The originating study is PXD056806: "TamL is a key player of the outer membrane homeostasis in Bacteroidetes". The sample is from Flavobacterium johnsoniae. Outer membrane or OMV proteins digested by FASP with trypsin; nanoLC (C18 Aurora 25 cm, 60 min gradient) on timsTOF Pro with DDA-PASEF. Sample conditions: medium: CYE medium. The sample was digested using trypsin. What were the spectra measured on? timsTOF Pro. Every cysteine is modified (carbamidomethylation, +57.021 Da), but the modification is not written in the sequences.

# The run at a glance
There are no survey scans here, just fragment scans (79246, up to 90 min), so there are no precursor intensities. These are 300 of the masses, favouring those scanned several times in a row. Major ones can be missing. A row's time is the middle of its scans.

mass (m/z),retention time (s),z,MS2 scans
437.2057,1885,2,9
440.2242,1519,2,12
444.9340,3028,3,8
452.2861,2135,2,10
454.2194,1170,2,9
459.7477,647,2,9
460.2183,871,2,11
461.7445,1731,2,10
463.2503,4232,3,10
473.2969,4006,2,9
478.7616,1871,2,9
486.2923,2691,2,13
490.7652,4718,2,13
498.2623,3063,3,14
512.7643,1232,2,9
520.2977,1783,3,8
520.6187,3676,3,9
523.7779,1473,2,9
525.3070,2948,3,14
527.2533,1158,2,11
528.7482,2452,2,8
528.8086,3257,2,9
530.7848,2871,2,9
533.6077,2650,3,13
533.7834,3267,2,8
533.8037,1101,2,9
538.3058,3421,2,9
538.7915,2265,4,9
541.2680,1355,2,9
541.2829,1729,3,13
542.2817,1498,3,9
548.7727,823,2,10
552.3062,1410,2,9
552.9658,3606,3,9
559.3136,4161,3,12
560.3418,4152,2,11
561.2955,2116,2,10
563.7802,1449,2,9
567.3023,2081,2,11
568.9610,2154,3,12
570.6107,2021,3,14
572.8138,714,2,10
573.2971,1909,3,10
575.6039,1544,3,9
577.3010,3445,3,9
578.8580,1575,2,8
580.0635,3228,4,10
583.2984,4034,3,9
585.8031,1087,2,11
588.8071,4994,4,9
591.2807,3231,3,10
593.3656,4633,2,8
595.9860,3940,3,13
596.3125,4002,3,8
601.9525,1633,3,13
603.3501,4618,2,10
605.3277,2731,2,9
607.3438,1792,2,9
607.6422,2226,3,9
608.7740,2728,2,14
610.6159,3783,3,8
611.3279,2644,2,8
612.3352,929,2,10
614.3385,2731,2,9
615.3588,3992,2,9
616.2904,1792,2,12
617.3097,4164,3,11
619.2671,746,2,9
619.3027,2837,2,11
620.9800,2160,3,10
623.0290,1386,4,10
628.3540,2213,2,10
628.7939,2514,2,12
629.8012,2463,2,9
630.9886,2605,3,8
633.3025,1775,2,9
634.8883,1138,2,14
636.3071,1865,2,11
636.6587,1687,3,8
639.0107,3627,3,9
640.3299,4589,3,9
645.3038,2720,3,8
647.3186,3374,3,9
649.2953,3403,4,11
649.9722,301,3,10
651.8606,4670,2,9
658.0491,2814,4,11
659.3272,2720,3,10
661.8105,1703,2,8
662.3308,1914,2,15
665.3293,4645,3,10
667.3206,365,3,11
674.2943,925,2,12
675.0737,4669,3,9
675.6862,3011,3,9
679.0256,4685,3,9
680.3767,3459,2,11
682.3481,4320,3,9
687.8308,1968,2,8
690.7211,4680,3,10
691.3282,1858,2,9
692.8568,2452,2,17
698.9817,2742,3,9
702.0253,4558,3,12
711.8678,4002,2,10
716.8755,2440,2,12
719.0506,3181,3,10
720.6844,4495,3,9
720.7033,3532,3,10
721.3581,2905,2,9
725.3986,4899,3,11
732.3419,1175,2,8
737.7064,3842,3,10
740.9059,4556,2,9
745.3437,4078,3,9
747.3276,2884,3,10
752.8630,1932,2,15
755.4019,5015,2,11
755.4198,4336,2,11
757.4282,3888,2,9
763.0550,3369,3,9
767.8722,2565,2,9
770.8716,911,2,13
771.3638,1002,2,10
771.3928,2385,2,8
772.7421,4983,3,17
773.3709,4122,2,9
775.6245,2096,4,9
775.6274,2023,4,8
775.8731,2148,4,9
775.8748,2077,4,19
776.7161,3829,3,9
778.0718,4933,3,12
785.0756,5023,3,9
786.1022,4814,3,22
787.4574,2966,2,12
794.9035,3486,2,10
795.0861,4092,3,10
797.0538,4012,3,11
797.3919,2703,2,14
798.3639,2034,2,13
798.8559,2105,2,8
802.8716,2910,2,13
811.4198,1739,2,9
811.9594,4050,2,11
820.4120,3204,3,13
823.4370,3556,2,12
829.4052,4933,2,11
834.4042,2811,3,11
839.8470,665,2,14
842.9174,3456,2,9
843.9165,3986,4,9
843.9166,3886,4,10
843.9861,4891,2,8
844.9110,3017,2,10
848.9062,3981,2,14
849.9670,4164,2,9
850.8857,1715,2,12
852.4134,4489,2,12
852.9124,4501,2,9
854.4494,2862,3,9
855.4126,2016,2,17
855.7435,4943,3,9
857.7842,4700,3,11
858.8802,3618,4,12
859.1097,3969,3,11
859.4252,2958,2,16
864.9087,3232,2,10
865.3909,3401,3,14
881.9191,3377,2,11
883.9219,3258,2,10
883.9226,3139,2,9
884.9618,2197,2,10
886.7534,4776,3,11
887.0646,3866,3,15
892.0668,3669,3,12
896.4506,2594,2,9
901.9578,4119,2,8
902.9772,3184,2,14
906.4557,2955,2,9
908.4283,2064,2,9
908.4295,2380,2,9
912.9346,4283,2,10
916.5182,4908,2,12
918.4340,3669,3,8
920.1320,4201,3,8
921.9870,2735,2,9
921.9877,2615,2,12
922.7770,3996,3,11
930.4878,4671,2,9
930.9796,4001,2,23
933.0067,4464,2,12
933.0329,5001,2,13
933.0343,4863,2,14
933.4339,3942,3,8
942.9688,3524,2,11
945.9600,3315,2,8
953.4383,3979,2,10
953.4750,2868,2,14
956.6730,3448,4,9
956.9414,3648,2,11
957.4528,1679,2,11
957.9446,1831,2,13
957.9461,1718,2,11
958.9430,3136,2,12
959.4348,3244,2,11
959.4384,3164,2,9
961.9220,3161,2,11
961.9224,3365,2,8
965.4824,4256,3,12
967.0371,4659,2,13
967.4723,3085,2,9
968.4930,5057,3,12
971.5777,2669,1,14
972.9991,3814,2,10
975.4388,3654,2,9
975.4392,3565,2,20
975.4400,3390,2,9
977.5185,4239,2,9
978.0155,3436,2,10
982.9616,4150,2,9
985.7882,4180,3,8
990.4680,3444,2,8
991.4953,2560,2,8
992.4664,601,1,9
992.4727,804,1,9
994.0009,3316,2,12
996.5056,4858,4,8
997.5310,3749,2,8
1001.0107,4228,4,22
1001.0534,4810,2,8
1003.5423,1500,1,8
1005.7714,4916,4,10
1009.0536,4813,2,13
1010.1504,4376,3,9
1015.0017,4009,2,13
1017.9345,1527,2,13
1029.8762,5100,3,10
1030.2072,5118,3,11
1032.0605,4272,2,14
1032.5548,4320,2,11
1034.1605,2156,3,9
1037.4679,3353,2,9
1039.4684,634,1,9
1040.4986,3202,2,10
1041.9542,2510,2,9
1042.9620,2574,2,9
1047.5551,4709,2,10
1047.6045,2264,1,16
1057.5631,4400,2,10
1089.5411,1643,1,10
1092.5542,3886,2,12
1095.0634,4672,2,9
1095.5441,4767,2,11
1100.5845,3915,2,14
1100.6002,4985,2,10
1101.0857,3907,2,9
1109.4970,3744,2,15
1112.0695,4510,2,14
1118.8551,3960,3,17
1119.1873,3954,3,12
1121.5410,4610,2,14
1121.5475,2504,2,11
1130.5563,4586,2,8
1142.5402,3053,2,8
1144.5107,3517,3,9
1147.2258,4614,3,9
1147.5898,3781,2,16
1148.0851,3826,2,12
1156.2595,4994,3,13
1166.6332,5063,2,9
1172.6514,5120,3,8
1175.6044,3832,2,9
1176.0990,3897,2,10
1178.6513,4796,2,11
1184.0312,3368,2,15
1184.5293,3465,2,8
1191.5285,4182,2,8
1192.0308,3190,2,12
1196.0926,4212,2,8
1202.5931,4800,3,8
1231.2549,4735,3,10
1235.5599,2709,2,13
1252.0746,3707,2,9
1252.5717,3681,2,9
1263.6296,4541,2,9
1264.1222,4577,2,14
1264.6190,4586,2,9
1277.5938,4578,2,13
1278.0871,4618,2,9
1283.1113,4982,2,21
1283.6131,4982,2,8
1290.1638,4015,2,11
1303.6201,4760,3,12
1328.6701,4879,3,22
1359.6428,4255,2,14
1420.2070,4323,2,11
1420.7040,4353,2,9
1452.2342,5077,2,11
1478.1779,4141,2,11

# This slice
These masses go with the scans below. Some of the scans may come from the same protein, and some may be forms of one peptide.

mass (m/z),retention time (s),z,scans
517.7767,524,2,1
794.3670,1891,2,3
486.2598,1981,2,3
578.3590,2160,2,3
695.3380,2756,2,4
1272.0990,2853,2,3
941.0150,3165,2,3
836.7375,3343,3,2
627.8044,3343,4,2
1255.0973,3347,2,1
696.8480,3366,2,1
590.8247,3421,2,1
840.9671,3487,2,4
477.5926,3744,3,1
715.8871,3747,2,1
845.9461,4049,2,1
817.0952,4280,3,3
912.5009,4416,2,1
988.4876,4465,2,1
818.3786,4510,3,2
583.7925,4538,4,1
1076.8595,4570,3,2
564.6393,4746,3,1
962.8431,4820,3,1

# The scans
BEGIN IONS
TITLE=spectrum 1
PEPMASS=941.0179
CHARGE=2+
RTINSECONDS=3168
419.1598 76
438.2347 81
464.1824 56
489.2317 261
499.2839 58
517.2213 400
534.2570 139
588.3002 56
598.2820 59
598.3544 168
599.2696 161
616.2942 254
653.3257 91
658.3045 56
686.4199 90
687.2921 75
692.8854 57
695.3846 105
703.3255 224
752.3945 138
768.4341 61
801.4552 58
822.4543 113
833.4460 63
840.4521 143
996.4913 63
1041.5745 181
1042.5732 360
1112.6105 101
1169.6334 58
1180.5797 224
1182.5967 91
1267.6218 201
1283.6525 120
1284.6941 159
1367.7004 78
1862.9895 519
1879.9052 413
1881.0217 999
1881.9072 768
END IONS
Match: AAGVTVVNGAPGSNPTVTIR
Assignment confidence: good
Annotation: 499.2839 b6 | 598.3544 b7 | 686.4199 y6 | 695.3846 b8-NH3 | 752.3945 b9-NH3 | 822.4543 b10-H2O | 840.4521 b10 | 1041.5745 y10 | 1112.6105 y11 | 1169.6334 y12 | 1283.6525 y13 | 1881.0217 prec
Further peaks fit a co-eluting peptide: SSENVVSPSYLSVSADNK [z=2] - 517.2213 b5 | 616.2942 b6 | 703.3255 b7 | 1180.5797 y11 | 1267.6218 y12

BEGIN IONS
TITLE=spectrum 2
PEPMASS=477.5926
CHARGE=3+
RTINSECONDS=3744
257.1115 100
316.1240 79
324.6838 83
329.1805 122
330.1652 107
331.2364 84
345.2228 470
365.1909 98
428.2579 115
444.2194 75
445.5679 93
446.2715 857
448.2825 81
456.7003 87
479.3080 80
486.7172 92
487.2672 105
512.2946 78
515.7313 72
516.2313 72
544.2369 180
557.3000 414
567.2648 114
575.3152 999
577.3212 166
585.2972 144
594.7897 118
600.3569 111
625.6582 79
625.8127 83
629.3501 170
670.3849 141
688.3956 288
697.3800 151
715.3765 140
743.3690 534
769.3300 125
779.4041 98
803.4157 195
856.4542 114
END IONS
Match: AKEWLDIETGLR
Assignment confidence: firm
Annotation: 329.1805 b3 | 345.2228 y3 | 428.2579 y4-H2O | 444.2194 KEW internal | 446.2715 y4 | 544.2369 EWLD internal | 557.3000 y5-H2O | 575.3152 y5 | 670.3849 y6-H2O | 688.3956 y6 | 715.3765 a6 | 743.3690 b6 | 803.4157 y7 | 856.4542 b7

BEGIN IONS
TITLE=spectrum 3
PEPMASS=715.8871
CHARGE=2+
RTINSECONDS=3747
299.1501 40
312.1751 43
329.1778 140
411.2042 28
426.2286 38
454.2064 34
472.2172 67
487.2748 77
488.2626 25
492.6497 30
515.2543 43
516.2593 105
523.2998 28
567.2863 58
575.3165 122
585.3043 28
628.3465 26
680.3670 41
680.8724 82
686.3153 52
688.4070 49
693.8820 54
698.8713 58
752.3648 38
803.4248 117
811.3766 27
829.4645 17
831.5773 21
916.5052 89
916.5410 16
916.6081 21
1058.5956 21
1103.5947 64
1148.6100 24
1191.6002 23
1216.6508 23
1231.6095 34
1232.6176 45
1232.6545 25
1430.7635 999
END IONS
Same neutral mass as scan 2, in a different charge state and at about the same time. Shared peaks include that scan's b3, y5, y6 and y7.
Match: AKEWLDIETGLR
Assignment confidence: firm
Annotation: 329.1778 b3 | 515.2543 b4 | 575.3165 y5 | 628.3465 b5 | 680.3670 y11++ | 688.4070 y6 | 803.4248 y7 | 916.5052 y8 | 1231.6095 y10 | 1232.6176 y10 13C | 1430.7635 prec

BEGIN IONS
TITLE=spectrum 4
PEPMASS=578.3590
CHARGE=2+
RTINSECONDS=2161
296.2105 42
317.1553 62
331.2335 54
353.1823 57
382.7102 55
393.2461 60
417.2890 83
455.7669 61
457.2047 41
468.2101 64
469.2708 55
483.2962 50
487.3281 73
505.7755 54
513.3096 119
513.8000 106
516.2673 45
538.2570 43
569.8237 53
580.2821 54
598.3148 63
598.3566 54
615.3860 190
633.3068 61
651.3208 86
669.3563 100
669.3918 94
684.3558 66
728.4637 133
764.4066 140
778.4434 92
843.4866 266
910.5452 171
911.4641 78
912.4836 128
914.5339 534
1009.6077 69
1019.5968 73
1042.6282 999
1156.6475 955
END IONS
Match: IKADIQAGLVK
Assignment confidence: firm
Annotation: 455.7669 b9++ | 487.3281 y5 | 513.3096 y10-NH3++ | 598.3566 y6-NH3 | 615.3860 y6 | 669.3918 b6 | 728.4637 y7 | 843.4866 y8 | 910.5452 b9 | 914.5339 y9 | 1009.6077 b10 | 1042.6282 y10

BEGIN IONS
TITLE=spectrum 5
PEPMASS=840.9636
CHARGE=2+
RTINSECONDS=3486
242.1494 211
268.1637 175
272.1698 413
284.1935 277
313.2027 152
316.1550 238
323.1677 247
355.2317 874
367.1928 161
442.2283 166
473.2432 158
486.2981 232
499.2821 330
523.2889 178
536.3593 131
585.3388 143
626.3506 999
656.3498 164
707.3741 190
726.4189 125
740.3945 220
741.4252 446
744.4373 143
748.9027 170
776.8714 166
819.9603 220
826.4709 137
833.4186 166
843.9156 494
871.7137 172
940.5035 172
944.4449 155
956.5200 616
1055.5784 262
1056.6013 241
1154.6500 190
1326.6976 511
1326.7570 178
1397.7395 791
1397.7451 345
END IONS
Match: AIVAN(+0.98)GVVTNPSATLPR
Assignment confidence: good
Annotation: 272.1698 y2 | 284.1935 b3 | 355.2317 b4 | 486.2981 y4 | 626.3506 b7 | 740.3945 y15-NH3++ | 741.4252 y7 | 748.9027 y15++ | 826.4709 b9 | 940.5035 b10 | 956.5200 y9 | 1055.5784 y10 | 1154.6500 y11 | 1326.6976 y13 | 1397.7395 y14

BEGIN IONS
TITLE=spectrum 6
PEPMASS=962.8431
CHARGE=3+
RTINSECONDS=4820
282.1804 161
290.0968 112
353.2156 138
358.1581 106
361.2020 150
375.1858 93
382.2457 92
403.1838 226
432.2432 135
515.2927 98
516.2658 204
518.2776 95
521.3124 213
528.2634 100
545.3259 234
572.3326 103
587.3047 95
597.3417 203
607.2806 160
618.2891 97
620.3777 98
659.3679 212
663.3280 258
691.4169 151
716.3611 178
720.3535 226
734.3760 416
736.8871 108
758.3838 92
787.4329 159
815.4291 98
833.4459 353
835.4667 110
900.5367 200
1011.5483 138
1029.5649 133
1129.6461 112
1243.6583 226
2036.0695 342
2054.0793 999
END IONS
Match: SSDILFAVPLAASVGSAGGGTQIQNIADVK
Assignment confidence: good
Annotation: 282.1804 PLA internal | 290.0968 b3 | 353.2156 PLAA internal | 361.2020 y3 | 375.1858 a4 | 403.1838 b4 | 432.2432 y4 | 516.2658 b5 | 545.3259 y5 | 659.3679 y6 | 663.3280 b6 | 716.3611 b7-H2O | 734.3760 b7 | 758.3838 y16++ | 787.4329 y7 | 815.4291 b8-H2O | 833.4459 b8 | 1011.5483 y9-NH3 | 1243.6583 y12 | 2036.0695 y22-H2O | 2054.0793 y22

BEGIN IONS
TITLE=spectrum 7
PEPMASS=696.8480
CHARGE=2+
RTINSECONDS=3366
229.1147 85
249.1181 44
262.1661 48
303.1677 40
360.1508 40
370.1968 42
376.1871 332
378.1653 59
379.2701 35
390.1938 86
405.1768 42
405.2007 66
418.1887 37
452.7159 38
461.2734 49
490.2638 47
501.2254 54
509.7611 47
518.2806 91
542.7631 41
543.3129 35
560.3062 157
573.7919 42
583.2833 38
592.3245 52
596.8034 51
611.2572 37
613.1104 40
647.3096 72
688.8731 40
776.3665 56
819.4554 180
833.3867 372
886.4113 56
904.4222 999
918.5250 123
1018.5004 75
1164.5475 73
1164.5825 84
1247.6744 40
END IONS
Match: VEFIAGEELEEK
Assignment confidence: firm
Annotation: 229.1147 b2 | 376.1871 b3 | 405.2007 y3 | 452.7159 y8++ | 518.2806 y4 | 560.3062 b5 | 573.7919 y10-H2O++ | 647.3096 y11++ | 776.3665 y6 | 833.3867 y7 | 886.4113 y8-H2O | 904.4222 y8 | 1164.5825 y10

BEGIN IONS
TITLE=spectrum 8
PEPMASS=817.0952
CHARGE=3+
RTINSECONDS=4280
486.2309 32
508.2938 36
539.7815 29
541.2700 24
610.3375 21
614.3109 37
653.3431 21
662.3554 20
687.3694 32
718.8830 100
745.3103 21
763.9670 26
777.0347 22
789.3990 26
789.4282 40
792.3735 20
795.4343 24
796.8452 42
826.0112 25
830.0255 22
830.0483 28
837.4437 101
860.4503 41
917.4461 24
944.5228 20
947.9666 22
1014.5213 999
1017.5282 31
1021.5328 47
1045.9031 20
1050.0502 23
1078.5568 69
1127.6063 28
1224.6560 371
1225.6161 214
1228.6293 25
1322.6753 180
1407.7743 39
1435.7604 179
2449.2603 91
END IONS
Match: TIHGVITDPSGFPLPGAGVNVEGSK
Assignment confidence: good
Annotation: 508.2938 b5 | 539.7815 b11++ | 789.3990 y8 | 837.4437 b8 | 860.4503 y9 | 1014.5213 y11 | 1021.5328 b10 | 1078.5568 b11 | 1127.6063 y12 | 1224.6560 y13 | 1225.6161 b12 | 1322.6753 b13 | 1435.7604 b14 | 2449.2603 prec

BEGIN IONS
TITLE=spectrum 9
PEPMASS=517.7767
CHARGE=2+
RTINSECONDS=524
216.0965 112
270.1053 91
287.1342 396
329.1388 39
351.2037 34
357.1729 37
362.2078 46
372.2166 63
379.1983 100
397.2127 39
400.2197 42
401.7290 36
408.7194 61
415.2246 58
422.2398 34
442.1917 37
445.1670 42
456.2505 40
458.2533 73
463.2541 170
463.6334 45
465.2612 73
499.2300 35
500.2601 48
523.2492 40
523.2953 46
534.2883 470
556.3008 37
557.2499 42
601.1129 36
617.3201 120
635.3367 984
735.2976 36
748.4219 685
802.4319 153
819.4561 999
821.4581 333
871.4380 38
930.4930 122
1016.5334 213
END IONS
Match: SQAITATTNK
Assignment confidence: firm
Annotation: 216.0965 b2 | 270.1053 b3-NH3 | 287.1342 b3 | 362.2078 y3 | 400.2197 b4 | 463.2541 y4 | 465.2612 y9-H2O++ | 534.2883 y5 | 617.3201 y6-H2O | 635.3367 y6 | 748.4219 y7 | 802.4319 y8-NH3 | 819.4561 y8 | 930.4930 y9-NH3

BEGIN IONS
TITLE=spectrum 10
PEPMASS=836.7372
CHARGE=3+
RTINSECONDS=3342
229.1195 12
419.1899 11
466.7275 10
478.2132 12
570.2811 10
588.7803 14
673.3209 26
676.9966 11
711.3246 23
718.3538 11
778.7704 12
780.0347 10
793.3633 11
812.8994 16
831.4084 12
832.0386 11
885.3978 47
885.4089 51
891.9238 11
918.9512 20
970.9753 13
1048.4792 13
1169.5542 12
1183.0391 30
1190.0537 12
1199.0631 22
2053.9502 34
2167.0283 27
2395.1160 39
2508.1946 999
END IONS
Match: IGGNIDYIKDENKYPDSYFEK
Assignment confidence: good
Annotation: 570.2811 b6 | 588.7803 y9++ | 673.3209 y5 | 780.0347 y19+++ | 885.3978 y7 | 1048.4792 y8 | 1169.5542 y19++ | 2053.9502 y16 | 2167.0283 y17 | 2395.1160 y20 | 2508.1946 prec

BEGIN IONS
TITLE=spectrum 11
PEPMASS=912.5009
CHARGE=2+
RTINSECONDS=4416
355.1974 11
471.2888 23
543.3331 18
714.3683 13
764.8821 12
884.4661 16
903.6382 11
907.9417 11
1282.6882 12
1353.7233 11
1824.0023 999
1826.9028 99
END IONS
Match: KAGDWGGLVILGDAPINK
Assignment confidence: tentative
Annotation: 471.2888 y4 | 714.3683 y7 | 884.4661 b9 | 1282.6882 b13 | 1353.7233 b14 | 1824.0023 prec

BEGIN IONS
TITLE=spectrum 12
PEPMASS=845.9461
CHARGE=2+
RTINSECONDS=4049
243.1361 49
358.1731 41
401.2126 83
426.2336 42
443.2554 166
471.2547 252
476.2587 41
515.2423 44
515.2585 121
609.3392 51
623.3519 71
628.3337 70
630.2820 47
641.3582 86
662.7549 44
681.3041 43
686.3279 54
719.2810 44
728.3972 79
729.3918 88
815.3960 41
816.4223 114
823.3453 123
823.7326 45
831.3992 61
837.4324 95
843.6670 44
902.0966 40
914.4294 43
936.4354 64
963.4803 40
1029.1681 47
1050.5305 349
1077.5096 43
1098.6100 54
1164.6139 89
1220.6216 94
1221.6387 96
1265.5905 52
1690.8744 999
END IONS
Match: VGSNIGISFSTINPER
Assignment confidence: firm
Annotation: 358.1731 b4 | 401.2126 y3 | 426.2336 TINP internal | 471.2547 b5 | 515.2585 y4 | 623.3519 b7-H2O | 628.3337 y5 | 641.3582 b7 | 728.3972 b8 | 729.3918 y6 | 816.4223 y7 | 837.4324 prec-NH3++ | 963.4803 y8 | 1050.5305 y9 | 1220.6216 y11 | 1690.8744 prec

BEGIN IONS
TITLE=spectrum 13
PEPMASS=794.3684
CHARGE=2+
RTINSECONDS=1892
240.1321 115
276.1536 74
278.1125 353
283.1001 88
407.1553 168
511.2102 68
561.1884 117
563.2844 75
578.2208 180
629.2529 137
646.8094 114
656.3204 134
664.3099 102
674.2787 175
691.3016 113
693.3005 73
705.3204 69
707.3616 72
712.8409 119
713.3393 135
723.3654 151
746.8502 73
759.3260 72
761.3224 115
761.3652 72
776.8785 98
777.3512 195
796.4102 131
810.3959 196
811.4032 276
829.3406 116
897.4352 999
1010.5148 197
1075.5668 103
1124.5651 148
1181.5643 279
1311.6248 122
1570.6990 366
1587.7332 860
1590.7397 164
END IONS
Match: YNEGNLSSANYVEK
Assignment confidence: firm
Annotation: 276.1536 y2 | 278.1125 b2 | 407.1553 b3 | 561.1884 b5-NH3 | 578.2208 b5 | 646.8094 y12-H2O++ | 674.2787 b6-NH3 | 691.3016 b6 | 712.8409 y13++ | 713.3393 y13++ 13C | 723.3654 y6 | 810.3959 y7 | 897.4352 y8 | 1010.5148 y9 | 1124.5651 y10 | 1181.5643 y11 | 1587.7332 prec

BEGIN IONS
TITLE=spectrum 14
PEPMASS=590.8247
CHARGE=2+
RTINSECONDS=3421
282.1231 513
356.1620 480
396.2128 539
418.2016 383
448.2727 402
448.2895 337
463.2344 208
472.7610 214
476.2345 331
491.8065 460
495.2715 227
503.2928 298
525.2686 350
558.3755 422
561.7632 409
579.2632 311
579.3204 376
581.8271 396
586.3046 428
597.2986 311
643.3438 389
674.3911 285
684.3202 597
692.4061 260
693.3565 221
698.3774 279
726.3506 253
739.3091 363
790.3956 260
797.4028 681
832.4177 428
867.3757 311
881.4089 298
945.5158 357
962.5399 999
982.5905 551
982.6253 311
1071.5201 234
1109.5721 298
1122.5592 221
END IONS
Match: AFNGVIMVTTK
Assignment confidence: good
Annotation: 448.2727 y4 | 472.7610 y9-H2O++ | 579.3204 y5 | 581.8271 prec-H2O++ | 674.3911 y6-H2O | 692.4061 y6 | 945.5158 y9-NH3 | 962.5399 y9

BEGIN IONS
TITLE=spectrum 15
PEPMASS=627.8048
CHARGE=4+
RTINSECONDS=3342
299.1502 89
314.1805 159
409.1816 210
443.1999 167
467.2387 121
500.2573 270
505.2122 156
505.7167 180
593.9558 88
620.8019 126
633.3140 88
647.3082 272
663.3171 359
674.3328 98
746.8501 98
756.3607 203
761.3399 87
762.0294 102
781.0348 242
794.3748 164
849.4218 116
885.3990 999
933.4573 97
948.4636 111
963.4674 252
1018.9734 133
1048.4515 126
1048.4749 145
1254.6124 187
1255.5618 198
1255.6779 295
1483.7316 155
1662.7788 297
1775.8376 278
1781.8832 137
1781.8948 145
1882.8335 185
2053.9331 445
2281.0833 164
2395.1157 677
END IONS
Same neutral mass as scan 10, at another charge and at about the same time. Shared peaks include scan 10's y7, y16 and y20.
Match: IGGNIDYIKDENKYPDSYFEK
Assignment confidence: good
Annotation: 443.1999 y7++ | 885.3990 y7 | 1018.9734 y16-NH3++ | 1048.4515 y8 | 1662.7788 y13 | 1775.8376 y14 | 2053.9331 y16 | 2281.0833 y18 | 2395.1157 y20

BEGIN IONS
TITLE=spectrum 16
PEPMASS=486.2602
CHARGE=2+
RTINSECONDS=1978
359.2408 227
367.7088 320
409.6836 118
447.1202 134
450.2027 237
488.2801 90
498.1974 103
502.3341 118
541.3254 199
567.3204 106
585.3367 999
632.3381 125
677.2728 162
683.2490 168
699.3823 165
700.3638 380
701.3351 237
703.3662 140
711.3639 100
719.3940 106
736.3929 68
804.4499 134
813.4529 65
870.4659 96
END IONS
Match: TGLDPEIAR
Assignment confidence: firm
Annotation: 359.2408 y3 | 488.2801 y4 | 567.3204 y5-H2O | 585.3367 y5 | 700.3638 y6 | 813.4529 y7 | 870.4659 y8

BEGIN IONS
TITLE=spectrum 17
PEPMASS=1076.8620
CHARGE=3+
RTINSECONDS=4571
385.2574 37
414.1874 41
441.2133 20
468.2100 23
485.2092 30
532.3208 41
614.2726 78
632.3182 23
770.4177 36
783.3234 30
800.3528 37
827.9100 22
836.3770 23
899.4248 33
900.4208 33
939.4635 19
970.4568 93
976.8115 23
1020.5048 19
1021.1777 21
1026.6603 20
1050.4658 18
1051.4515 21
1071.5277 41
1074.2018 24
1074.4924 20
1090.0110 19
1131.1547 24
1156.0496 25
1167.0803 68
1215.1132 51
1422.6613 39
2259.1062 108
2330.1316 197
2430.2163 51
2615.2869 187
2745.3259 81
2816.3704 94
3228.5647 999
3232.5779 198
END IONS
Match: NGEIAEWVAGGNLYTDKFTENSQTAFPLR
Assignment confidence: good
Annotation: 385.2574 y3 | 468.2100 b5-NH3 | 532.3208 y4 | 614.2726 b6 | 632.3182 y11++ | 783.3234 b7-NH3 | 800.3528 b7 | 899.4248 b8 | 900.4208 b8 13C | 970.4568 b9 | 1090.0110 b20-NH3++ | 1215.1132 y22++ | 1422.6613 b26++ | 2259.1062 y20 | 2330.1316 y21 | 2615.2869 y23 | 3228.5647 prec

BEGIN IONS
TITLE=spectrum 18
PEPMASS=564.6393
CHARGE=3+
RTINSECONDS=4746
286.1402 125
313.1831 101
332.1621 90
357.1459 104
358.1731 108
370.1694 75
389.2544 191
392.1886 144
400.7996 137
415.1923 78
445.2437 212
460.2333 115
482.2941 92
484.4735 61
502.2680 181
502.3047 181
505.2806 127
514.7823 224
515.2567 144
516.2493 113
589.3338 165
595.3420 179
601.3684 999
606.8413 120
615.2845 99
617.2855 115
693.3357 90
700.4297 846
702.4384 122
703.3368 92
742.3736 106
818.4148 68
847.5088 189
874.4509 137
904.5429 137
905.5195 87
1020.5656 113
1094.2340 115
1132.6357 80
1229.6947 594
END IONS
Match: DIYAPLDGFVVNAGIK
Assignment confidence: firm
Annotation: 286.1402 LDG internal | 332.1621 YAP internal | 392.1886 b3 | 445.2437 IYAP internal | 502.3047 y5 | 601.3684 y6 | 606.8413 y12-NH3++ | 700.4297 y7 | 847.5088 y8 | 904.5429 y9 | 1132.6357 y11 | 1229.6947 y12

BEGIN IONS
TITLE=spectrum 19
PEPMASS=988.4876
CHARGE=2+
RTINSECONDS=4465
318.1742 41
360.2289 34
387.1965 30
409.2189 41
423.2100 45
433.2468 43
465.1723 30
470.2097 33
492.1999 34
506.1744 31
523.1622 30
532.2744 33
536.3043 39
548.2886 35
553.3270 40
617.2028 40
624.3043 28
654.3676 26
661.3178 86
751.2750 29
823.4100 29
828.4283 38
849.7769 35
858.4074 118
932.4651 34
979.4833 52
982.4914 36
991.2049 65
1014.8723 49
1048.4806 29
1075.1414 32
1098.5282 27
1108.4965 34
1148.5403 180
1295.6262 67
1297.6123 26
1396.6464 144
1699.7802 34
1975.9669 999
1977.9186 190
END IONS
Match: LFVGYTFTDASIDNN(+0.98)GIK
Assignment confidence: fair
Not ruled out: LFVGYTFTDASIDN(+0.98)NGIK (speculative)
Annotation, assuming the first: 360.2289 b3 | 661.3178 y6 | 828.4283 b7 | 858.4074 y16++ | 932.4651 y9 | 979.4833 prec-H2O++ | 1148.5403 y11 | 1295.6262 y12 | 1396.6464 y13 | 1975.9669 prec

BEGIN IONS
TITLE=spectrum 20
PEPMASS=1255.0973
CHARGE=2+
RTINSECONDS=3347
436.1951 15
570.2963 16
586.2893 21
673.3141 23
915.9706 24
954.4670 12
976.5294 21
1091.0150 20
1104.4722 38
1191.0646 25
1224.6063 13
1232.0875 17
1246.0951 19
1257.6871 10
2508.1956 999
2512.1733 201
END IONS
Match: IGGNIDYIKDENKYPDSYFEK with an M+1 precursor
Assignment confidence: tentative
Not ruled out: IGGNIDYIKDEN(+0.98)KYPDSYFEK (speculative)
Annotation, assuming the first: 570.2963 b6 | 586.2893 y4 | 673.3141 y5 | 1246.0951 prec-NH3++ | 2508.1956 prec

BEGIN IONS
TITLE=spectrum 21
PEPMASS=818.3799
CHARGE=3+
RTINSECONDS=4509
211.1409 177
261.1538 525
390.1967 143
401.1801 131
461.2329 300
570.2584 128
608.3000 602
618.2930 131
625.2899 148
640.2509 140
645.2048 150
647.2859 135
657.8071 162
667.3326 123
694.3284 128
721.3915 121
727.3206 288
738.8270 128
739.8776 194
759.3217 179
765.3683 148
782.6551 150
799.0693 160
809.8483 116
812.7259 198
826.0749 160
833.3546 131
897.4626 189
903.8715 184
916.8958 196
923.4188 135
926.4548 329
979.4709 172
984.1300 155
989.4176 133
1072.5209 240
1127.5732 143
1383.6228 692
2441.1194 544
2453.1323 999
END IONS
Match: IKFEEMFFNQCSGNIFAENK
Assignment confidence: good
Annotation: 261.1538 y2 | 390.1967 y3 | 461.2329 y4 | 570.2584 y10++ | 608.3000 y5 | 625.2899 y11-H2O++ | 657.8071 b10++ | 721.3915 y6 | 809.8483 b13++ | 923.4188 b15++ | 979.4709 y9 | 1072.5209 b8

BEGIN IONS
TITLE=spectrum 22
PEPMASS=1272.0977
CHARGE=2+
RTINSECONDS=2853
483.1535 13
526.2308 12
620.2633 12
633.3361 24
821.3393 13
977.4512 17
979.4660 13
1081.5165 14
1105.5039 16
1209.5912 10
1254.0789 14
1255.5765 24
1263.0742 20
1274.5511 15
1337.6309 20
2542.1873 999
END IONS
Match: MMLNESTGIQTQQTSATSGN(+0.98)SSIR
Assignment confidence: speculative
Not ruled out: MMLNESTGIQTQQ(+0.98)TSATSGNSSIR (speculative); MMLNESTGIQTQQTSATSGNSSIR with an M+1 precursor (speculative)
Annotation, assuming the first: 977.4512 b9 | 1081.5165 y11 | 1105.5039 b10 | 1209.5912 y12 | 1263.0742 prec-H2O++ | 1337.6309 y13

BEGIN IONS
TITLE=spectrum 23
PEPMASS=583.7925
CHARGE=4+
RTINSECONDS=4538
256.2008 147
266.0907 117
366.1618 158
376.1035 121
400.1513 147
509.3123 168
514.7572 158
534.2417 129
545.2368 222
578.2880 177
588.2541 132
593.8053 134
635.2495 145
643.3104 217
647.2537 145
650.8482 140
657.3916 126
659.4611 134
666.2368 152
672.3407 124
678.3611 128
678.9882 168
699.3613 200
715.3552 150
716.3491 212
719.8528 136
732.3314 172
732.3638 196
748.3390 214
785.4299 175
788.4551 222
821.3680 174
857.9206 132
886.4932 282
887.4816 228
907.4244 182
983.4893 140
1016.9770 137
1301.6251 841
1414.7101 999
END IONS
Match: GIIGYNNWLDNWTEFKPHK
Assignment confidence: good
Annotation: 256.2008 a3 | 509.3123 y4 | 593.8053 y9++ | 732.3638 b7 | 785.4299 y6 | 857.9206 y13++ | 1301.6251 y10 | 1414.7101 y11

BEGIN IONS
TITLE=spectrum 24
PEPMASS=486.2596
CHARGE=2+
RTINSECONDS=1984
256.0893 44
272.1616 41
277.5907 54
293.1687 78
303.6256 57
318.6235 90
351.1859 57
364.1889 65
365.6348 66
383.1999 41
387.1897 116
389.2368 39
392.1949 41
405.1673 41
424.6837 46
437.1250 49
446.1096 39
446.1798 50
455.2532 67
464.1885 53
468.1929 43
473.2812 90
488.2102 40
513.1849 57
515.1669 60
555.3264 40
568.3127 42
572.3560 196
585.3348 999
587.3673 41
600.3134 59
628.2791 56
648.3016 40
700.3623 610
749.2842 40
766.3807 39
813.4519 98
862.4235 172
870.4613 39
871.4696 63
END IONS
Same precursor as scan 16 and at about the same time. The peaks in common include that scan's y5, y6, y7 and y8.
Match: TGLDPEIAR
Assignment confidence: good
Annotation: 272.1616 b3 | 293.1687 y5++ | 387.1897 b4 | 568.3127 y5-NH3 | 585.3348 y5 | 700.3623 y6 | 813.4519 y7 | 870.4613 y8

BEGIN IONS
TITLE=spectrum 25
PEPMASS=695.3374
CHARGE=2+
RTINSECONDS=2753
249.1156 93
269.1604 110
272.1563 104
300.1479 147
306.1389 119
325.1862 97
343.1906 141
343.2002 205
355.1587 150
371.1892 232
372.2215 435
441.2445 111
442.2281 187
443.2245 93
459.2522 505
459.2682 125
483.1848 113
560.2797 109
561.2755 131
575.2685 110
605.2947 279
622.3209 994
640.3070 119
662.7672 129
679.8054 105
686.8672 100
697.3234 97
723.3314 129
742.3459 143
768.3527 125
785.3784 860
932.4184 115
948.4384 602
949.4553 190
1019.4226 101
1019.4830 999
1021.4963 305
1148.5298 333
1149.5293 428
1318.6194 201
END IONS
Match: AGLEAYYYSPQK
Assignment confidence: firm
Annotation: 371.1892 b4 | 372.2215 y3 | 441.2445 y4-H2O | 442.2281 b5 | 459.2522 y4 | 605.2947 b6 | 622.3209 y5 | 768.3527 b7 | 785.3784 y6 | 948.4384 y7 | 1019.4830 y8 | 1148.5298 y9 | 1149.5293 y9 13C | 1318.6194 y11

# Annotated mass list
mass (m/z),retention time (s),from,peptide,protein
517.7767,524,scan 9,SQAITATTNK,Hypothetical lipoprotein (A5FGY9)
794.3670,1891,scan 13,YNEGNLSSANYVEK,SusC-like TonB-dependent receptor (A5FD40)
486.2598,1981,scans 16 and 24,TGLDPEIAR,SusC-like TonB-dependent receptor (A5FD40)
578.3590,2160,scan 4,IKADIQAGLVK,T9SS C-terminal target domain-containing protein (A5FF07)
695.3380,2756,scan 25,AGLEAYYYSPQK,"TonB-dependent receptor, plug (A5FFB9)"
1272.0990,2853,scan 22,MMLNESTGIQTQQTSATSGN(+0.98)SSIR (only a guess),"TonB-dependent receptor, plug (A5FFB9), if the peptide is right"
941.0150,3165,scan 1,AAGVTVVNGAPGSNPTVTIR,SusC-like TonB-dependent receptor (A5FD40)
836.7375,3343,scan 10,IGGNIDYIKDENKYPDSYFEK,"TonB-dependent receptor, plug (A5FFB9)"
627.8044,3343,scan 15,IGGNIDYIKDENKYPDSYFEK,"TonB-dependent receptor, plug (A5FFB9)"
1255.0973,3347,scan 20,IGGNIDYIKDENKYPDSYFEK with an M+1 precursor (only a guess),"TonB-dependent receptor, plug (A5FFB9), if the peptide is right"
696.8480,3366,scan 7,VEFIAGEELEEK,"TonB-dependent receptor, plug (A5FFB9)"
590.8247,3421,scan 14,AFNGVIMVTTK,SusC-like TonB-dependent receptor (A5FD40)
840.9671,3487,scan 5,AIVAN(+0.98)GVVTNPSATLPR,SusC-like TonB-dependent receptor (A5FD40)
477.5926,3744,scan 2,AKEWLDIETGLR,"TonB-dependent receptor, plug (A5FFB9)"
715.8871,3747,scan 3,AKEWLDIETGLR,"TonB-dependent receptor, plug (A5FFB9)"
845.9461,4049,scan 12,VGSNIGISFSTINPER,SusC-like TonB-dependent receptor (A5FD40)
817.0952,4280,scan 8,TIHGVITDPSGFPLPGAGVNVEGSK,SusC-like TonB-dependent receptor (A5FD40)
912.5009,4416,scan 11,KAGDWGGLVILGDAPINK (uncertain),"T9SS C-terminal target domain-containing protein (A5FF07), if the peptide is right"
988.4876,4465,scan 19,LFVGYTFTDASIDNN(+0.98)GIK (site uncertain),"TonB-dependent receptor, plug (A5FFB9)"
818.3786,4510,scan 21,IKFEEMFFNQCSGNIFAENK,T9SS C-terminal target domain-containing protein (A5FF07)
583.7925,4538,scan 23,GIIGYNNWLDNWTEFKPHK,T9SS C-terminal target domain-containing protein (A5FF07)
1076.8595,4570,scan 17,NGEIAEWVAGGNLYTDKFTENSQTAFPLR,"TonB-dependent receptor, plug (A5FFB9)"
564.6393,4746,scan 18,DIYAPLDGFVVNAGIK,"TonB-dependent receptor, plug (A5FFB9)"
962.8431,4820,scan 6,SSDILFAVPLAASVGSAGGGTQIQNIADVK,SusC-like TonB-dependent receptor (A5FD40)

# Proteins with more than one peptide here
- Scans 1, 5, 6, 8, 12, 13, 14, 16 and 24: 8 peptides of SusC-like TonB-dependent receptor (Fjoh_3871, A5FD40). These scans cover residues 26-50, 146-165, 214-224, 343-358, 527-540, 683-712, 888-904 and 965-973 of its 1002 residues.
- Scans 2, 3, 7, 10, 15, 17, 18, 19 and 25: 7 peptides of TonB-dependent receptor, plug (Fjoh_3092, A5FFB9). These scans cover residues 129-140, 328-348, 406-434, 451-462, 599-616, 641-652 and 708-723 of its 726 residues. Scans 20 and 22 may belong here too.
- Scans 4, 21 and 23: 3 peptides of T9SS C-terminal target domain-containing protein (Fjoh_3194, A5FF07). These scans cover residues 24-42, 307-317 and 358-377 of its 429 residues. Scan 11 may belong here too.